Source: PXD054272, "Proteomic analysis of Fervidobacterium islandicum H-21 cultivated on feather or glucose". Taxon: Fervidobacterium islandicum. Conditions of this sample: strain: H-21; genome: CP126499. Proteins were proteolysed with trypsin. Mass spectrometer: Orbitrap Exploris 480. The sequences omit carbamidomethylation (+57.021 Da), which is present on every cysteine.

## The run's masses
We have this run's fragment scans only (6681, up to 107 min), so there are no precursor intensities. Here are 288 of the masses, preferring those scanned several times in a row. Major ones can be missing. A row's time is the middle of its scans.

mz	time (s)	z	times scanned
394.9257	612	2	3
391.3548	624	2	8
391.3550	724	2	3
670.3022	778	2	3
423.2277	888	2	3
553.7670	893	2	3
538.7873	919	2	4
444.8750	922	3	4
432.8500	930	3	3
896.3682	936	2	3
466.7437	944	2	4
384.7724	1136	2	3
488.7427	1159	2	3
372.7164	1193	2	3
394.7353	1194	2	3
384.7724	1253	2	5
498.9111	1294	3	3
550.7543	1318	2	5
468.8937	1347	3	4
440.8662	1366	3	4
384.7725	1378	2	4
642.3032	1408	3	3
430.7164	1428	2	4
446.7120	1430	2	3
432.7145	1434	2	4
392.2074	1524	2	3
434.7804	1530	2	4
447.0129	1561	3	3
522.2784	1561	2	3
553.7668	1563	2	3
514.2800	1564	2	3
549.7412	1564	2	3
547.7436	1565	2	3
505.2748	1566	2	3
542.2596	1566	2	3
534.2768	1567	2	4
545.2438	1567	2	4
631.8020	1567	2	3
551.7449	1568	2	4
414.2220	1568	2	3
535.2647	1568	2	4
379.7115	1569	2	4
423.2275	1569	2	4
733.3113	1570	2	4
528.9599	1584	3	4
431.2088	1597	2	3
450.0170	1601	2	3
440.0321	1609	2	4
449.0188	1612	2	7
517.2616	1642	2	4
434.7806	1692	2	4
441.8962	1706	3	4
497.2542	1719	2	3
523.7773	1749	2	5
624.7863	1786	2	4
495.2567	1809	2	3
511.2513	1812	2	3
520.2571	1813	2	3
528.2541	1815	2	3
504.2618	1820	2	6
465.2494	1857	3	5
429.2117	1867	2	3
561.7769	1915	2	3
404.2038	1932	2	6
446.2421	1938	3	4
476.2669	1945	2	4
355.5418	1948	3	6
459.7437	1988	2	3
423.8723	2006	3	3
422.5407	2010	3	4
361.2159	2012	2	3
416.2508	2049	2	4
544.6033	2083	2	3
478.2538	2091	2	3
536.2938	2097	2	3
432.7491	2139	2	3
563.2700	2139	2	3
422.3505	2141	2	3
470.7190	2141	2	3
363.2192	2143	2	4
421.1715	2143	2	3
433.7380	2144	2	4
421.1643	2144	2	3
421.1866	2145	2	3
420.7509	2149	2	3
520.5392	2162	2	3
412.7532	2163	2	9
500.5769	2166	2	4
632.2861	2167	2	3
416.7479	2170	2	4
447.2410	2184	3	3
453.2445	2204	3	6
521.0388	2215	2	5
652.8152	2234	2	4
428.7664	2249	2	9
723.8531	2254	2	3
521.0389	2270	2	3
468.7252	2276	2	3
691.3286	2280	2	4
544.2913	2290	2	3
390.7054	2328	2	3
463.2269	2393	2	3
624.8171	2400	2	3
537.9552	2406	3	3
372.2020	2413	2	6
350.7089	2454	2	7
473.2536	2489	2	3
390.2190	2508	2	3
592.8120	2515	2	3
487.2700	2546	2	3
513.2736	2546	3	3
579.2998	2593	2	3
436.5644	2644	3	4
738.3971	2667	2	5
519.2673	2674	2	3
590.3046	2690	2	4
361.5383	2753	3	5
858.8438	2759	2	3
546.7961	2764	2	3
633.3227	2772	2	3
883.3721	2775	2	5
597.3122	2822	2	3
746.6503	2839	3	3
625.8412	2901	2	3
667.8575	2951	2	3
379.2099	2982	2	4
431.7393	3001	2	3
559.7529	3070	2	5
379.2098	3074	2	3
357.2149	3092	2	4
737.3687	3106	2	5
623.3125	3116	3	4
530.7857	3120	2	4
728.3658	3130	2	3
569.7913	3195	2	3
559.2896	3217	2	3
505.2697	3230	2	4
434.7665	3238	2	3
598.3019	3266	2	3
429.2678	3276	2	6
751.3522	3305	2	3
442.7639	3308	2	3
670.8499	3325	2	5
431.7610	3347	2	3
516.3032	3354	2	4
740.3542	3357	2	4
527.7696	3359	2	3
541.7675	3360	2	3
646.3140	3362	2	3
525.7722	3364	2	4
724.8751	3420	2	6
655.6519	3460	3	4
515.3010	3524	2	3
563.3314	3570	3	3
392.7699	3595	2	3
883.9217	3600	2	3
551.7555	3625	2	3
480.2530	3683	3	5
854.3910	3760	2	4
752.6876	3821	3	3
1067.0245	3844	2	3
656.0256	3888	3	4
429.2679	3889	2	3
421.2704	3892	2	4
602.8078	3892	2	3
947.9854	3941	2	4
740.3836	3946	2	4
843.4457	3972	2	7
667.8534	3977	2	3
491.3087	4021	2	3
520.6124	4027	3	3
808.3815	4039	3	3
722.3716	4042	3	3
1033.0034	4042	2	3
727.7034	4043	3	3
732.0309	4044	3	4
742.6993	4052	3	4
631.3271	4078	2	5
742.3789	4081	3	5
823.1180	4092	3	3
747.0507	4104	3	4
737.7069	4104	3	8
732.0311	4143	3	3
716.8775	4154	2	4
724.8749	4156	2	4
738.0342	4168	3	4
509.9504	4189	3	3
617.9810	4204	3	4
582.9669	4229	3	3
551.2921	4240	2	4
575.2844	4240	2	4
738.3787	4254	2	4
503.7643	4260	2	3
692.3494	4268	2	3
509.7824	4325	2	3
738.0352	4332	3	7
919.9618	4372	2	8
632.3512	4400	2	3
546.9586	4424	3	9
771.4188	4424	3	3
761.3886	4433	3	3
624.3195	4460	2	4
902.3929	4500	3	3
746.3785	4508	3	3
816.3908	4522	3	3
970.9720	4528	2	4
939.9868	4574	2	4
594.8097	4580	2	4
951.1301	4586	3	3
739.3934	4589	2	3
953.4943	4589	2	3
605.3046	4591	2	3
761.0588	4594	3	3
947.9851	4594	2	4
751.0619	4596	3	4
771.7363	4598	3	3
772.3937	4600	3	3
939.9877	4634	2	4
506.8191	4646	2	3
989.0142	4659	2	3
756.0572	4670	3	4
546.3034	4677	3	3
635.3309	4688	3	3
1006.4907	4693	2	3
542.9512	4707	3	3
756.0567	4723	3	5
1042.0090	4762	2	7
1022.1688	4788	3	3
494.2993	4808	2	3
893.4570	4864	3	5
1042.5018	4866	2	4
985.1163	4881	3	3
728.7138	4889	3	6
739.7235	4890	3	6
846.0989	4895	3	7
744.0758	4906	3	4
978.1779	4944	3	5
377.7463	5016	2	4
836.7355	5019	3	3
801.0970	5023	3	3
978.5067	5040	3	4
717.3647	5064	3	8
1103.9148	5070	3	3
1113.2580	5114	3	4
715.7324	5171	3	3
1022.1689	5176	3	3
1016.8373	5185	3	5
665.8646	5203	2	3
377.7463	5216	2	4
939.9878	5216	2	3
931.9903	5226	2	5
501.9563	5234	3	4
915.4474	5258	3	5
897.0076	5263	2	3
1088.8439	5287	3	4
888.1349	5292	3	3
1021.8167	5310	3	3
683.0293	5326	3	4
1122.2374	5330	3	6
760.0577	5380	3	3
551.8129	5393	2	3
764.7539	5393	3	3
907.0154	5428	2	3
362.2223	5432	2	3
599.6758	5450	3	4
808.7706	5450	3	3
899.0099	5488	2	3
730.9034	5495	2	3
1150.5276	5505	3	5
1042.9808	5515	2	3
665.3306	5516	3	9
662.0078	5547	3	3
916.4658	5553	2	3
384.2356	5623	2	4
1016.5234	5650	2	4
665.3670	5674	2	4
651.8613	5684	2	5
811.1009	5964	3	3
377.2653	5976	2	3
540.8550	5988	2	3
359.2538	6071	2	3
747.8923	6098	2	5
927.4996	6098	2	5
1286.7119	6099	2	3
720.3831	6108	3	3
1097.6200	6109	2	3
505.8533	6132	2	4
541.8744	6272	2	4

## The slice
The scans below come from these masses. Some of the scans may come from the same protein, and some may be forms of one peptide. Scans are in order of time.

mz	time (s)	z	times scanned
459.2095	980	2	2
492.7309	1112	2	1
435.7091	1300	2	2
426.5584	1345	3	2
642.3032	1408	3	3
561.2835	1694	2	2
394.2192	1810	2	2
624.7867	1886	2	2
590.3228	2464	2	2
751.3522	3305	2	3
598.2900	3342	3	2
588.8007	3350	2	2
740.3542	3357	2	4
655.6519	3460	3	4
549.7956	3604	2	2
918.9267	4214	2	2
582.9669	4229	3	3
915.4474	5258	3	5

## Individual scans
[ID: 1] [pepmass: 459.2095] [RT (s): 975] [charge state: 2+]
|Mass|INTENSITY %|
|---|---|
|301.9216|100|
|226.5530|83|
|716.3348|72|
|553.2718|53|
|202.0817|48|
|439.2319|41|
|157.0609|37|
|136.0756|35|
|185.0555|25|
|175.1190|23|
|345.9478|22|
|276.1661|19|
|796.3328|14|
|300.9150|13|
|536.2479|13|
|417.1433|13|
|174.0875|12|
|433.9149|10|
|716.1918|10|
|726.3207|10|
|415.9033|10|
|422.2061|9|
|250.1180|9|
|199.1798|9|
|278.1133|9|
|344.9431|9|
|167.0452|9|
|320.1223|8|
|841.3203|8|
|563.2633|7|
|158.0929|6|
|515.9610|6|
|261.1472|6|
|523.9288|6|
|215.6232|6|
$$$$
Peptide matches:
1. SNYNYTR: high, 99%
Source protein: S8 family serine peptidase (NA23_05775, A0AAI8CLQ9)
Identified fragments:
- Imm-Y, 136.08
- y1-NH3, 158.09
- a2, 174.09
- y1, 175.12
- b2-NH3, 185.06
- b2, 202.08
- NY-CO internal, 250.12
- y2, 276.17
- NY internal, 278.11
- y3-NH3, 422.21
- y3, 439.23
- y4-NH3, 536.25
- y4, 553.27
- y5, 716.33

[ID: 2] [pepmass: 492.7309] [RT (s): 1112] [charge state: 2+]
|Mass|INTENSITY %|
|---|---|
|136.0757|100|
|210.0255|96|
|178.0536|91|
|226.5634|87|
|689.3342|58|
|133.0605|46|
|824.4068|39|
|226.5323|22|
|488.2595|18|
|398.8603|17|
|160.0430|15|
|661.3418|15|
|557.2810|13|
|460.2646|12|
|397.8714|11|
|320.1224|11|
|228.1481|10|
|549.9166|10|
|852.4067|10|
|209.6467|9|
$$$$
Peptide matches:
1. RAPYSNYN: high, 98%
Source protein: S8 family serine peptidase (NA23_05775, A0AAI8CLQ9)
Identified fragments:
- y1, 133.06
- Imm-Y, 136.08
- b2, 228.15
- a4, 460.26
- b4, 488.26
- b5-H2O, 557.28
- a6, 661.34
- b6, 689.33
- a7, 824.41
- b7, 852.41

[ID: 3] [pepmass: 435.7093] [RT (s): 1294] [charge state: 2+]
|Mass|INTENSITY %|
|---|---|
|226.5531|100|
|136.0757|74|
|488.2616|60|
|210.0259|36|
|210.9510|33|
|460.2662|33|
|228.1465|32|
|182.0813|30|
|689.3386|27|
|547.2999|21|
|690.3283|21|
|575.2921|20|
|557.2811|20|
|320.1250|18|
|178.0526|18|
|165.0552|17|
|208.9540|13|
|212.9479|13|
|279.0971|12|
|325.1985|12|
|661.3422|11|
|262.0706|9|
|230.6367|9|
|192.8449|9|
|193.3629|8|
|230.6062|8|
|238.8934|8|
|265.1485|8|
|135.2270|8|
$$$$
Compared with scan 2, this peptide measures about 114.04 Da lighter. Recurring here: that scan's b2, b4 and b6.
Peptide matches:
1. RAPYSNY: high, 98%
Source protein: S8 family serine peptidase (NA23_05775, A0AAI8CLQ9)
Identified fragments:
- Imm-Y, 136.08
- y1, 182.08
- b2, 228.15
- y2-NH3, 279.10
- b3, 325.20
- a4, 460.27
- b4, 488.26
- a5, 547.30
- b5-H2O, 557.28
- b5, 575.29
- a6, 661.34
- b6, 689.34

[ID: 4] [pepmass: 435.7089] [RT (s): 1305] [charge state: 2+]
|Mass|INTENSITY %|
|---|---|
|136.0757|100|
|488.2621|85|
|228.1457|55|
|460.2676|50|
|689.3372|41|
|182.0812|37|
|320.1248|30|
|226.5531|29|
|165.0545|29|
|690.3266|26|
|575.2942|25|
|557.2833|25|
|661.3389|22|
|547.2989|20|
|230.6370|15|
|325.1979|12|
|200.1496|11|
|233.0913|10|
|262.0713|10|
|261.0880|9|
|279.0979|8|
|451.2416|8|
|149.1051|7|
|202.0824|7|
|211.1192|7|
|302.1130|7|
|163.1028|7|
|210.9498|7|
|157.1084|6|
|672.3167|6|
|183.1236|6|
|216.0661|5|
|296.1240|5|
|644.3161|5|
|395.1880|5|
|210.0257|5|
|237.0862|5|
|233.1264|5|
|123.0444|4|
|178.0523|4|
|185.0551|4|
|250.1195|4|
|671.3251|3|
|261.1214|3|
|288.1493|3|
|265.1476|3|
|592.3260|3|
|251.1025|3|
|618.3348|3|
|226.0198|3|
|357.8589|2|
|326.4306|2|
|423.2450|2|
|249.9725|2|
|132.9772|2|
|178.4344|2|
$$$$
Same precursor as scan 3 and at about the same time. The peaks in common include that scan's b2, b3, b4, b5, b6 and y1.
Peptide matches:
1. RAPYSNY: fairly high, 95%
Source protein: S8 family serine peptidase (NA23_05775, A0AAI8CLQ9)
Identified fragments:
- Imm-Y, 136.08
- y1, 182.08
- a2, 200.15
- SN internal, 202.08
- b2-NH3, 211.12
- b2, 228.15
- YS-H2O internal, 233.09
- PY-CO internal, 233.13
- YS internal, 251.10
- PY internal, 261.12
- y2-NH3, 279.10
- b5^2, 288.15
- y2, 296.12
- b3, 325.20
- a4, 460.27
- b4, 488.26
- a5, 547.30
- b5-H2O, 557.28
- b5, 575.29
- a6, 661.34
- b6-H2O, 671.33
- b6-NH3, 672.32
- b6, 689.34

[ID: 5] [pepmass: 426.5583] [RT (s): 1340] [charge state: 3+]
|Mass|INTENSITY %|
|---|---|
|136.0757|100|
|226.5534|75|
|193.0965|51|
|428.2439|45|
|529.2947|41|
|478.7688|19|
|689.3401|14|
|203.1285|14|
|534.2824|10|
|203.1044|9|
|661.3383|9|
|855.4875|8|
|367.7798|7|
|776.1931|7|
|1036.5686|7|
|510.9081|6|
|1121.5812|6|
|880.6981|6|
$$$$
Peptide matches:
1. GYTTPEAIRNR: fairly high, 90%
Source protein: S8 family serine peptidase (NA23_05775, A0AAI8CLQ9)
Identified fragments:
- Imm-Y, 136.08
- a2, 193.10
- TT internal, 203.10
- y7^2, 428.24
- y8^2, 478.77
- y9^2, 529.29
- y7, 855.49

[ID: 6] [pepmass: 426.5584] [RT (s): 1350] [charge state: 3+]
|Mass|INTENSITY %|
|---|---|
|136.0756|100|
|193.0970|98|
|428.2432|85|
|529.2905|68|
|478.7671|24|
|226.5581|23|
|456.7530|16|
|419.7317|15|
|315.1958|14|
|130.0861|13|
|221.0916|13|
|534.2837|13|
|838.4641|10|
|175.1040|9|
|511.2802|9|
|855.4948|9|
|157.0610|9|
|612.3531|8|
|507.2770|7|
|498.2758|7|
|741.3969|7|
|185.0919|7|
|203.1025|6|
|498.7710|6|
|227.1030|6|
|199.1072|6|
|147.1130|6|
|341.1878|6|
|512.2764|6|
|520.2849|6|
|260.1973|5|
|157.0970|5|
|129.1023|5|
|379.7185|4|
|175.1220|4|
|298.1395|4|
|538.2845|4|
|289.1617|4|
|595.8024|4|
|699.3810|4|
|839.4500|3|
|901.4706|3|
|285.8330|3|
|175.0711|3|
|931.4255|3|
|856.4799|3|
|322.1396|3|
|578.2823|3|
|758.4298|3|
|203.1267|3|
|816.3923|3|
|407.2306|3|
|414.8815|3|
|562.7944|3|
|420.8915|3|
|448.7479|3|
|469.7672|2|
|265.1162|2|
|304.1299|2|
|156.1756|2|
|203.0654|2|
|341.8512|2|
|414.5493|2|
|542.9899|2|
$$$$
The same precursor as scan 5 and at about the same time. The peaks in common include that scan's y7^2, y8^2 and y9^2.
Peptide matches:
1. GYTTPEAIRNR: high, 99%
Source protein: S8 family serine peptidase (NA23_05775, A0AAI8CLQ9)
Identified fragments:
- Imm-Y, 136.08
- TT-H2O internal, 185.09
- a2, 193.10
- TP internal, 199.11
- TT internal, 203.10
- b2, 221.09
- PE internal, 227.10
- YT internal, 265.12
- y2, 289.16
- PEA internal, 298.14
- b3-H2O, 304.13
- y5^2, 315.20
- b3, 322.14
- y6^2, 379.72
- y7-NH3^2, 419.73
- y7^2, 428.24
- y8^2, 478.77
- y9-H2O^2, 520.28
- y9^2, 529.29
- y5-NH3, 612.35
- y6-NH3, 741.40
- y6, 758.43

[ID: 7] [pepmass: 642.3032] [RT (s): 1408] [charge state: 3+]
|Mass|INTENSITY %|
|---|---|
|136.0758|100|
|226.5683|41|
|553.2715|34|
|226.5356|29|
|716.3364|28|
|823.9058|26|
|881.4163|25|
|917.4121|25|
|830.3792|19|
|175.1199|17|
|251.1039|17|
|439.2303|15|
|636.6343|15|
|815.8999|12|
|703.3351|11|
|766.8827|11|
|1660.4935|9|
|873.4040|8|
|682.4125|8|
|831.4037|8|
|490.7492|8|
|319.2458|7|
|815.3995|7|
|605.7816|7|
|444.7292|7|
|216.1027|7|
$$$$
Relative to scan 1, the neutral mass is about 1007.48 Da heavier. Shared peaks include scan 1's y1, y3, y4 and y5.
Peptide matches:
1. YDNKRAPYSNYNYTR: high, 99%
Source protein: S8 family serine peptidase (NA23_05775, A0AAI8CLQ9)
Identified fragments:
- Imm-Y, 136.08
- y1, 175.12
- a2, 251.10
- y3, 439.23
- y4, 553.27
- y5, 716.34
- y12^2, 766.88
- y13-NH3^2, 815.40
- y13-NH3^2 M+1, 815.90
- y13^2, 823.91
- y6, 830.38
- y14^2, 881.42
- y7, 917.41

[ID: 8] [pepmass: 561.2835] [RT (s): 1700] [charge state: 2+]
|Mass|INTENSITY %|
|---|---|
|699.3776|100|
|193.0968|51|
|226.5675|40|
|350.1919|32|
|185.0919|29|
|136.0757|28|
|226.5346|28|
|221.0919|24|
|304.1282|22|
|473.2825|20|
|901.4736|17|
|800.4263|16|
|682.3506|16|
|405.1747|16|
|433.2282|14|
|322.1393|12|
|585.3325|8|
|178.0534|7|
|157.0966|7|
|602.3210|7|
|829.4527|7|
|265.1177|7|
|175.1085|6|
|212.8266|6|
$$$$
Compared with scan 6, the neutral mass is about 156.10 Da lighter. Recurring here: scan 6's b2 and b3. Shifted by that mass, divided by the ion's charge: that scan's y6 to 602.32 (y5 here), y7^2 to 350.19 (y6^2 here).
Peptide matches:
1. GYTTPEAIRN: high, 99%
Source protein: S8 family serine peptidase (NA23_05775, A0AAI8CLQ9)
Identified fragments:
- Imm-Y, 136.08
- a2, 193.10
- b2, 221.09
- YT internal, 265.12
- b3-H2O, 304.13
- b3, 322.14
- y6^2, 350.19
- b4-H2O, 405.17
- y4, 473.28
- y5, 602.32
- y6-NH3, 682.35
- y6, 699.38
- y7, 800.43
- y8, 901.47

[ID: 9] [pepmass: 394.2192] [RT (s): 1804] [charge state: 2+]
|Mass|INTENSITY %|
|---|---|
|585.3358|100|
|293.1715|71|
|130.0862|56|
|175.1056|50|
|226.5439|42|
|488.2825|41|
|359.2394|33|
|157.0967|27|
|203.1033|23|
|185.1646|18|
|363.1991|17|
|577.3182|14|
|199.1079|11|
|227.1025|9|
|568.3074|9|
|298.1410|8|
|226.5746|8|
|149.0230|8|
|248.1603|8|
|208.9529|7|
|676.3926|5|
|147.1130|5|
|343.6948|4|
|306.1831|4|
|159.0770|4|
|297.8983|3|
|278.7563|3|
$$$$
Peptide matches:
1. TTPEAIR: high, 98%
Source protein: S8 family serine peptidase (NA23_05775, A0AAI8CLQ9)
Identified fragments:
- a2, 175.11
- TP internal, 199.11
- b2, 203.10
- PE internal, 227.10
- y5^2, 293.17
- PEA internal, 298.14
- y6^2, 343.69
- y3, 359.24
- y4, 488.28
- y5-NH3, 568.31
- y5, 585.34

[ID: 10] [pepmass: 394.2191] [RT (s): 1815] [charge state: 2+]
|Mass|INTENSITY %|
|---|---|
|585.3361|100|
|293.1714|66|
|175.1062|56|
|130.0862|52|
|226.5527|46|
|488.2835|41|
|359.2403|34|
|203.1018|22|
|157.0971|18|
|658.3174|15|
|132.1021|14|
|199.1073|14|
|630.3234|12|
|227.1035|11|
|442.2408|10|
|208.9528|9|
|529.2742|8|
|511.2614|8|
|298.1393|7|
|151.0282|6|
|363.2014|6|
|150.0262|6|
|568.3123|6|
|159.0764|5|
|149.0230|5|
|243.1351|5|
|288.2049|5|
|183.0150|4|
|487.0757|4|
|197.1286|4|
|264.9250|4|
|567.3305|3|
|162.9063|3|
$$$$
Same precursor as scan 9 and at about the same time. Recurring here: that scan's b2, y3, y4, y5 and y5^2.
Peptide matches:
1. TTPEAIR: fairly high, 95%
Source protein: S8 family serine peptidase (NA23_05775, A0AAI8CLQ9)
Identified fragments:
- a2, 175.11
- TP internal, 199.11
- b2, 203.10
- PE internal, 227.10
- y2, 288.20
- y5^2, 293.17
- PEA internal, 298.14
- y3, 359.24
- y4, 488.28
- y5-H2O, 567.33
- y5-NH3, 568.31
- y5, 585.34

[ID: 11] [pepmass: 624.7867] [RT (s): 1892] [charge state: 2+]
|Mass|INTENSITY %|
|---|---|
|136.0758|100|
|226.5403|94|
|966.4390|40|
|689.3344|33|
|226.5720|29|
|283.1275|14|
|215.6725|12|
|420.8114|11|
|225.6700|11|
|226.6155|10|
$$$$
Peptide matches:
1. RAPYSNYNYT: low, 60%
2. something unlisted: low, 40%
Source protein: S8 family serine peptidase (NA23_05775, A0AAI8CLQ9), if the peptide is right
Identified fragments:
- Imm-Y, 136.08
- y2, 283.13
- b6, 689.33
- b8, 966.44

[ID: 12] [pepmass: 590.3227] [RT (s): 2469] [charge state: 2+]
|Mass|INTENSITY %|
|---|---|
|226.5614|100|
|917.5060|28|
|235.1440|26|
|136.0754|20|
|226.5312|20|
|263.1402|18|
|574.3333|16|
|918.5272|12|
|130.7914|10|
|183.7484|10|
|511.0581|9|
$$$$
Peptide matches:
1. YVETIAVGATR: low, 60%
2. something unlisted: low, 40%
Source protein: S8 family serine peptidase (NA23_05775, A0AAI8CLQ9), if the peptide is right
Identified fragments:
- Imm-Y, 136.08
- a2, 235.14
- b2, 263.14
- y6, 574.33
- y9, 917.51

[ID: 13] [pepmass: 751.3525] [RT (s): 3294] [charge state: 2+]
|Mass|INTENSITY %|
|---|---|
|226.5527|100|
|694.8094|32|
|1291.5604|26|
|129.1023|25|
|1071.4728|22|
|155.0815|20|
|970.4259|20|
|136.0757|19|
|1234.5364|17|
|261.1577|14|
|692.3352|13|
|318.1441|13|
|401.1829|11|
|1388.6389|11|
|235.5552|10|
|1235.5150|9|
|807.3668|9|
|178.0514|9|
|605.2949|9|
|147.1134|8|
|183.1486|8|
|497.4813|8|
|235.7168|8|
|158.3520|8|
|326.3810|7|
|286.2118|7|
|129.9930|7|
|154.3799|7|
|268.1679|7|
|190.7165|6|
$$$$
Peptide matches:
1. IPGYTYDSTGWNK: high, 99%
Source protein: S8 family serine peptidase (NA23_05775, A0AAI8CLQ9)
Identified fragments:
- y1-H2O, 129.10
- Imm-Y, 136.08
- y1, 147.11
- PG internal, 155.08
- a2, 183.15
- y2, 261.16
- b3, 268.17
- PGY internal, 318.14
- y5, 605.29
- y6, 692.34
- y12^2, 694.81
- y7, 807.37
- y8, 970.43
- y9, 1071.47
- y10, 1234.54
- y11, 1291.56

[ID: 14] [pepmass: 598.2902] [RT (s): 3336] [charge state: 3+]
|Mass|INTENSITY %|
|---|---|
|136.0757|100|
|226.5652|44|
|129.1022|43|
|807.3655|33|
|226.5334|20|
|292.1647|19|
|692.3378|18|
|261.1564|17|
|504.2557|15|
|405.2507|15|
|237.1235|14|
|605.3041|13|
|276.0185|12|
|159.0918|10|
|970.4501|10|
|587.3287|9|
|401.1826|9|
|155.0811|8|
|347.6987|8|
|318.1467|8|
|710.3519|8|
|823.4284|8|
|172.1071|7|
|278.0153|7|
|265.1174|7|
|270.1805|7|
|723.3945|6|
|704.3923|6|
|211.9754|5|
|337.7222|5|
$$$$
Compared with scan 13, this peptide measures about 291.16 Da heavier. Recurring here: scan 13's y2, y5, y6 and y7.
Peptide matches:
1. YKIPGYTYDSTGWNK: high, 99%
Source protein: S8 family serine peptidase (NA23_05775, A0AAI8CLQ9)
Identified fragments:
- y1-H2O, 129.10
- Imm-Y, 136.08
- PG internal, 155.08
- Imm-W, 159.09
- YT-CO internal, 237.12
- y2, 261.16
- YT internal, 265.12
- b2, 292.16
- PGY internal, 318.15
- b3, 405.25
- y4, 504.26
- y5, 605.30
- y6, 692.34
- y7, 807.37
- b7, 823.43

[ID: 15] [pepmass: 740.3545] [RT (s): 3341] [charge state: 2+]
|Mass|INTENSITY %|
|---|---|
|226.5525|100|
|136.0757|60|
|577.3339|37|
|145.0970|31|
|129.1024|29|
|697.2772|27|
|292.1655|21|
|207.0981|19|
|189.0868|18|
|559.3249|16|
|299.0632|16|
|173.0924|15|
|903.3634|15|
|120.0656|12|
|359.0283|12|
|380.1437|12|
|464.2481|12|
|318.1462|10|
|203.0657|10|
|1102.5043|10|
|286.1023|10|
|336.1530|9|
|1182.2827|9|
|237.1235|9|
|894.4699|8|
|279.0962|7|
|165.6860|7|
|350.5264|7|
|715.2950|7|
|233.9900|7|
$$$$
Peptide matches:
1. TAYKIPGYTYDST: high, 99%
Source protein: S8 family serine peptidase (NA23_05775, A0AAI8CLQ9)
Identified fragments:
- y1, 120.07
- Imm-Y, 136.08
- a2, 145.10
- b2, 173.09
- y2-H2O, 189.09
- DS internal, 203.07
- y2, 207.10
- YD internal, 279.10
- YK internal, 292.17
- b3-H2O, 318.15
- b3, 336.15
- TYD internal, 380.14
- b4, 464.25
- b5-H2O, 559.32
- b5, 577.33
- PGYTYD internal, 697.28
- b8, 894.47
- y8, 903.36

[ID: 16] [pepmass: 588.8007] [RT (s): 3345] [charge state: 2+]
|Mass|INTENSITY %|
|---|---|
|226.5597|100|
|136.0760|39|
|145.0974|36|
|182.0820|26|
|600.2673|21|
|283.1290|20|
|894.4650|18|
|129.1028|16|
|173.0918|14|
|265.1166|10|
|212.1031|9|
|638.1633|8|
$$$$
Compared with scan 15, this peptide measures about 303.11 Da lighter. Shared peaks include that scan's b2 and b8. Moved by the same mass: scan 15's y8 to 600.27 (y5 here).
Peptide matches:
1. TAYKIPGYTY: fairly high, 90%
Source protein: S8 family serine peptidase (NA23_05775, A0AAI8CLQ9)
Identified fragments:
- Imm-Y, 136.08
- a2, 145.10
- b2, 173.09
- y1, 182.08
- y2-H2O, 265.12
- y2, 283.13
- y5, 600.27
- b8, 894.47

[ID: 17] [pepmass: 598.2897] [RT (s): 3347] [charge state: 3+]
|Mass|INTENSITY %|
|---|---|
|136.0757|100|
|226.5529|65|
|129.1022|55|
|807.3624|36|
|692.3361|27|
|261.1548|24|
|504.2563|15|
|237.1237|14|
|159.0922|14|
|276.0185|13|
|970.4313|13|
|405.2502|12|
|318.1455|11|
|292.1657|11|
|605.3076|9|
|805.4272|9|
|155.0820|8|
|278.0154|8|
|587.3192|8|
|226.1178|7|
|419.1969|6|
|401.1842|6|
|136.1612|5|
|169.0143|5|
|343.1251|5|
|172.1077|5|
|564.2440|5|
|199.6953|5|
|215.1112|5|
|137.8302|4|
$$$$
The same precursor as scan 14 and at about the same time. Shared peaks include scan 14's b2, b3, y2, y4, y5, y6 and y7.
Peptide matches:
1. YKIPGYTYDSTGWNK: high, 99%
Source protein: S8 family serine peptidase (NA23_05775, A0AAI8CLQ9)
Identified fragments:
- y1-H2O, 129.10
- Imm-Y, 136.08
- PG internal, 155.08
- Imm-W, 159.09
- y2, 261.15
- b2, 292.17
- PGY internal, 318.15
- b3, 405.25
- y4, 504.26
- y5, 605.31
- y6, 692.34
- b7-H2O, 805.43
- y7, 807.36
- y8, 970.43

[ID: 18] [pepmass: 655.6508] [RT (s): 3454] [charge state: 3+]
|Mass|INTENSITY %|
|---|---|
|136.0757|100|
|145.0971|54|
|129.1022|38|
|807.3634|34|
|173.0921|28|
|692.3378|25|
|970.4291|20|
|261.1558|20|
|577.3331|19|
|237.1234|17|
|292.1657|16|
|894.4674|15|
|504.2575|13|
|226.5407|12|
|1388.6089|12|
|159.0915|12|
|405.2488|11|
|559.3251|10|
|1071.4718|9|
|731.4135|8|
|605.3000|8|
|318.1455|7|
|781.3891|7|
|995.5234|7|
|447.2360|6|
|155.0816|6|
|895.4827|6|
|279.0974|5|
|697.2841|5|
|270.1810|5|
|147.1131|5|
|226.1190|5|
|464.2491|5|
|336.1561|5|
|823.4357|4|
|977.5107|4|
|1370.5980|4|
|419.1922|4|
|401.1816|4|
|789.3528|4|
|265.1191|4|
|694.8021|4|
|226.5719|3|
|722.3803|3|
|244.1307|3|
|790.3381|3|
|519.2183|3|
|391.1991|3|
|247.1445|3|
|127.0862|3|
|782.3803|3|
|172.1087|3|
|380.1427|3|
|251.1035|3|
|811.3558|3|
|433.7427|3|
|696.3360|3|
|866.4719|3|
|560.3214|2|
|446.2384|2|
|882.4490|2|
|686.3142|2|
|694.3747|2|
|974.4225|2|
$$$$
Against scan 14, this peptide measures about 172.08 Da heavier. The peaks in common include scan 14's y2, y4, y5, y6 and y7. Moved by the same mass: scan 14's b2 to 464.25 (b4 here), b3 to 577.33 (b5 here), b7 to 995.52 (b9 here).
Peptide matches:
1. TAYKIPGYTYDSTGWNK: high, 99%
Source protein: S8 family serine peptidase (NA23_05775, A0AAI8CLQ9)
Identified fragments:
- y1-H2O, 129.10
- Imm-Y, 136.08
- a2, 145.10
- y1, 147.11
- b2-H2O, 155.08
- Imm-W, 159.09
- b2, 173.09
- YT-CO internal, 237.12
- y2-NH3, 244.13
- YD-CO internal, 251.10
- y2, 261.16
- YT internal, 265.12
- YD internal, 279.10
- YK internal, 292.17
- b3-H2O, 318.15
- b3, 336.16
- TYD internal, 380.14
- YKI internal, 405.25
- PGYT internal, 419.19
- b4-H2O, 446.24
- y3, 447.24
- b4, 464.25
- y4, 504.26
- b5-H2O, 559.33
- b5, 577.33
- y5, 605.30
- y6, 692.34
- y12^2, 694.80
- PGYTYD internal, 697.28
- b7, 731.41
- y7-H2O, 789.35
- y7-NH3, 790.34
- y7, 807.36
- a8, 866.47
- b8, 894.47
- y8, 970.43
- b9-H2O, 977.51
- b9, 995.52
- y9, 1071.47
- y12-H2O, 1370.60
- y12, 1388.61

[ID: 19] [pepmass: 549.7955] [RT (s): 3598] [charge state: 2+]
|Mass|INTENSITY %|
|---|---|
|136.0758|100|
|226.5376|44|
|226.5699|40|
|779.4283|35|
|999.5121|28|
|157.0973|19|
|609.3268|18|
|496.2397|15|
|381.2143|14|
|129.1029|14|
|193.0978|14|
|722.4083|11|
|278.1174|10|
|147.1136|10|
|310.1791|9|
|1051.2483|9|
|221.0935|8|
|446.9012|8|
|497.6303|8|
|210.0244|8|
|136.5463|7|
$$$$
Peptide matches:
1. VGYGLIDAYK: high, 99%
Source protein: S8 family serine peptidase (NA23_05775, A0AAI8CLQ9)
Identified fragments:
- a2, 129.10
- Imm-Y, 136.08
- y1, 147.11
- b2, 157.10
- GY-CO internal, 193.10
- GY internal, 221.09
- y2, 310.18
- y3, 381.21
- y4, 496.24
- y5, 609.33
- y6, 722.41
- y7, 779.43
- y9, 999.51

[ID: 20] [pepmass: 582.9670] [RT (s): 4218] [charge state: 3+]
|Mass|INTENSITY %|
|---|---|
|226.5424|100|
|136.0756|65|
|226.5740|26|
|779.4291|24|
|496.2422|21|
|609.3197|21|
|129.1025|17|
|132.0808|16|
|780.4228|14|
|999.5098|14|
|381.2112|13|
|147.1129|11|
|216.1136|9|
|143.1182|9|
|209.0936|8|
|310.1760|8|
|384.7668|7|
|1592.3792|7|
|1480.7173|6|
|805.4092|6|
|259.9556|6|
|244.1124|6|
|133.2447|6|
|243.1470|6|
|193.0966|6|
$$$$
Relative to scan 19, the neutral mass is about 648.30 Da heavier. Shared peaks include that scan's y1, y2, y3, y4, y5, y7 and y9. Moved by the same mass: that scan's b2 to 805.41 (b7 here).
Peptide matches:
1. GWNKYVGYGLIDAYK: high, 99%
Source protein: S8 family serine peptidase (NA23_05775, A0AAI8CLQ9)
Identified fragments:
- y1-H2O, 129.10
- Imm-Y, 136.08
- y1, 147.11
- a2, 216.11
- NK internal, 243.15
- b2, 244.11
- y2, 310.18
- y3, 381.21
- y4, 496.24
- y5, 609.32
- y7, 779.43
- b7, 805.41
- y9, 999.51

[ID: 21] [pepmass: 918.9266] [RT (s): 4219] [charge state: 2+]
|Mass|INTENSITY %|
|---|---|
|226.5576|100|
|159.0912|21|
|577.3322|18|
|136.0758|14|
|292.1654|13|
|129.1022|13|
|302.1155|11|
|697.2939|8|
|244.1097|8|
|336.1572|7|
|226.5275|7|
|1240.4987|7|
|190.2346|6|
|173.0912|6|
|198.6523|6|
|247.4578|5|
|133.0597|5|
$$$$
Compared with scan 18, this peptide measures about 128.09 Da lighter. Recurring here: that scan's b2, b3 and b5. Shifted by that mass: scan 18's y2 to 133.06 (y1 here).
Peptide matches:
1. TAYKIPGYTYDSTGWN: fairly high, 85%
2. something unlisted: very low, 15%
Source protein: S8 family serine peptidase (NA23_05775, A0AAI8CLQ9)
Identified fragments:
- y1, 133.06
- Imm-Y, 136.08
- Imm-W, 159.09
- b2, 173.09
- y2-NH3, 302.12
- b3, 336.16
- b5, 577.33

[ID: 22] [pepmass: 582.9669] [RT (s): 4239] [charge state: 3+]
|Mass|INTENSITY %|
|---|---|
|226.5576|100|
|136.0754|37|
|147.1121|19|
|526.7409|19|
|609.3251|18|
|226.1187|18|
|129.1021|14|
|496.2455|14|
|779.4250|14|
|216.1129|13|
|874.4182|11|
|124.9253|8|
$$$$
The same precursor as scan 20 and at about the same time. Recurring here: that scan's y1, y4, y5 and y7.
Peptide matches:
1. GWNKYVGYGLIDAYK: fairly high, 90%
Source protein: S8 family serine peptidase (NA23_05775, A0AAI8CLQ9)
Identified fragments:
- y1-H2O, 129.10
- Imm-Y, 136.08
- y1, 147.11
- a2, 216.11
- y4, 496.25
- y5, 609.33
- y7, 779.43

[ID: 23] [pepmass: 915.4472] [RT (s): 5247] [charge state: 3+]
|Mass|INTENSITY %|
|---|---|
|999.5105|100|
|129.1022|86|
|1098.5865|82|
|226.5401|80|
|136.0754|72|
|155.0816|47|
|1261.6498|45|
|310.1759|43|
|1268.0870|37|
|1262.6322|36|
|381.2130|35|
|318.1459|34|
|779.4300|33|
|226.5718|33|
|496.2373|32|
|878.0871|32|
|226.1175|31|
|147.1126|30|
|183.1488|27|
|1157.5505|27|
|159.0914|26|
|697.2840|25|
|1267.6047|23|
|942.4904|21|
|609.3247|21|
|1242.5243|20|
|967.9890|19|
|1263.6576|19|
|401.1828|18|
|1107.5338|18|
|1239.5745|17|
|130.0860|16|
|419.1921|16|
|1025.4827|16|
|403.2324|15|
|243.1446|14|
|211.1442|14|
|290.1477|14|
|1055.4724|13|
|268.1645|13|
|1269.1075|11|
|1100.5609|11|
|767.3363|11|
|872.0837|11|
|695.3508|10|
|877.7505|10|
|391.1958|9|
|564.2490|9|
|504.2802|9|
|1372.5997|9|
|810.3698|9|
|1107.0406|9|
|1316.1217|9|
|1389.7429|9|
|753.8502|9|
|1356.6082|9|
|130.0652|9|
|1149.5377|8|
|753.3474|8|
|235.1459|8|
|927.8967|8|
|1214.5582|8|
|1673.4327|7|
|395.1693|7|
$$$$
Relative to scan 20, the neutral mass is about 997.44 Da heavier. The peaks in common include scan 20's y1, y2, y3, y4, y5, y7 and y9.
Peptide matches:
1. IPGYTYDSTGWNKYVGYGLIDAYK: high, 99%
Source protein: S8 family serine peptidase (NA23_05775, A0AAI8CLQ9)
Identified fragments:
- y1-H2O, 129.10
- y1-NH3, 130.09
- Imm-Y, 136.08
- y1, 147.11
- PG internal, 155.08
- Imm-W, 159.09
- a2, 183.15
- b2, 211.14
- NK internal, 243.14
- b3, 268.16
- y2, 310.18
- PGY internal, 318.15
- y3, 381.21
- GYGL internal, 391.20
- PGYT internal, 419.19
- y4, 496.24
- y5, 609.32
- b6, 695.35
- PGYTYD internal, 697.28
- y7, 779.43
- b7, 810.37
- y23^3, 877.75
- y8, 942.49
- y17^2, 967.99
- y9, 999.51
- y18^2, 1025.48
- b10, 1055.47
- y10, 1098.59
- y19^2, 1107.04
- y19^2 M+1, 1107.53
- y20^2, 1157.55
- y11, 1261.65
- y22^2, 1267.60
- y23^2, 1316.12
- y12, 1389.74

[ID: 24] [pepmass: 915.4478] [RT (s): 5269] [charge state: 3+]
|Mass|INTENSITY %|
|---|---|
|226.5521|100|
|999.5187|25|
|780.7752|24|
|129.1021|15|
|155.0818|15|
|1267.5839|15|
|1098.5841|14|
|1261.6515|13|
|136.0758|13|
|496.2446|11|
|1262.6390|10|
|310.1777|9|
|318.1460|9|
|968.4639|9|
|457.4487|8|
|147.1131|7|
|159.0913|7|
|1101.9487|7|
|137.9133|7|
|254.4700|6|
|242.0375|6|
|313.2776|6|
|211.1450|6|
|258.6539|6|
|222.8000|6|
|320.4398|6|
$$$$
Same precursor as scan 23 and at about the same time. Recurring here: that scan's b2, y1, y2, y4, y9, y10 and y11.
Peptide matches:
1. IPGYTYDSTGWNKYVGYGLIDAYK: fairly high, 90%
Source protein: S8 family serine peptidase (NA23_05775, A0AAI8CLQ9)
Identified fragments:
- y1-H2O, 129.10
- Imm-Y, 136.08
- y1, 147.11
- Imm-W, 159.09
- b2, 211.15
- y2, 310.18
- PGY internal, 318.15
- y4, 496.24
- y9, 999.52
- y10, 1098.58
- y11, 1261.65

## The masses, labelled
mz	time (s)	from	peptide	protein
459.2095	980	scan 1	SNYNYTR	S8 family serine peptidase (A0AAI8CLQ9)
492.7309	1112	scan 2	RAPYSNYN	S8 family serine peptidase (A0AAI8CLQ9)
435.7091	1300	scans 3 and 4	RAPYSNY	S8 family serine peptidase (A0AAI8CLQ9)
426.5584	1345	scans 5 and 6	GYTTPEAIRNR	S8 family serine peptidase (A0AAI8CLQ9)
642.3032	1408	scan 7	YDNKRAPYSNYNYTR	S8 family serine peptidase (A0AAI8CLQ9)
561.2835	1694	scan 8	GYTTPEAIRN	S8 family serine peptidase (A0AAI8CLQ9)
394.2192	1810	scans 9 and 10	TTPEAIR	S8 family serine peptidase (A0AAI8CLQ9)
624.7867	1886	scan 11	RAPYSNYNYT (uncertain)	S8 family serine peptidase (A0AAI8CLQ9), if the peptide is right
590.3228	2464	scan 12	YVETIAVGATR (uncertain)	S8 family serine peptidase (A0AAI8CLQ9), if the peptide is right
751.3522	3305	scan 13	IPGYTYDSTGWNK	S8 family serine peptidase (A0AAI8CLQ9)
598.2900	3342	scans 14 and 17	YKIPGYTYDSTGWNK	S8 family serine peptidase (A0AAI8CLQ9)
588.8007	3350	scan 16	TAYKIPGYTY	S8 family serine peptidase (A0AAI8CLQ9)
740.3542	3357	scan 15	TAYKIPGYTYDST	S8 family serine peptidase (A0AAI8CLQ9)
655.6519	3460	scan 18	TAYKIPGYTYDSTGWNK	S8 family serine peptidase (A0AAI8CLQ9)
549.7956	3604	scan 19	VGYGLIDAYK	S8 family serine peptidase (A0AAI8CLQ9)
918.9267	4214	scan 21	TAYKIPGYTYDSTGWN	S8 family serine peptidase (A0AAI8CLQ9)
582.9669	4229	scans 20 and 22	GWNKYVGYGLIDAYK	S8 family serine peptidase (A0AAI8CLQ9)
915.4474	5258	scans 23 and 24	IPGYTYDSTGWNKYVGYGLIDAYK	S8 family serine peptidase (A0AAI8CLQ9)

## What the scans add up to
- Scans 1, 2, 3, 4, 5, 6, 7, 8, 9, 10, 13, 14, 15, 16, 17, 18, 19, 20, 21, 22, 23 and 24: 16 peptides of S8 family serine peptidase (NA23_05775, A0AAI8CLQ9). These scans cover residues 307-321, 394-404 and 408-435 of its 439 residues. Scans 11 and 12 may belong here too.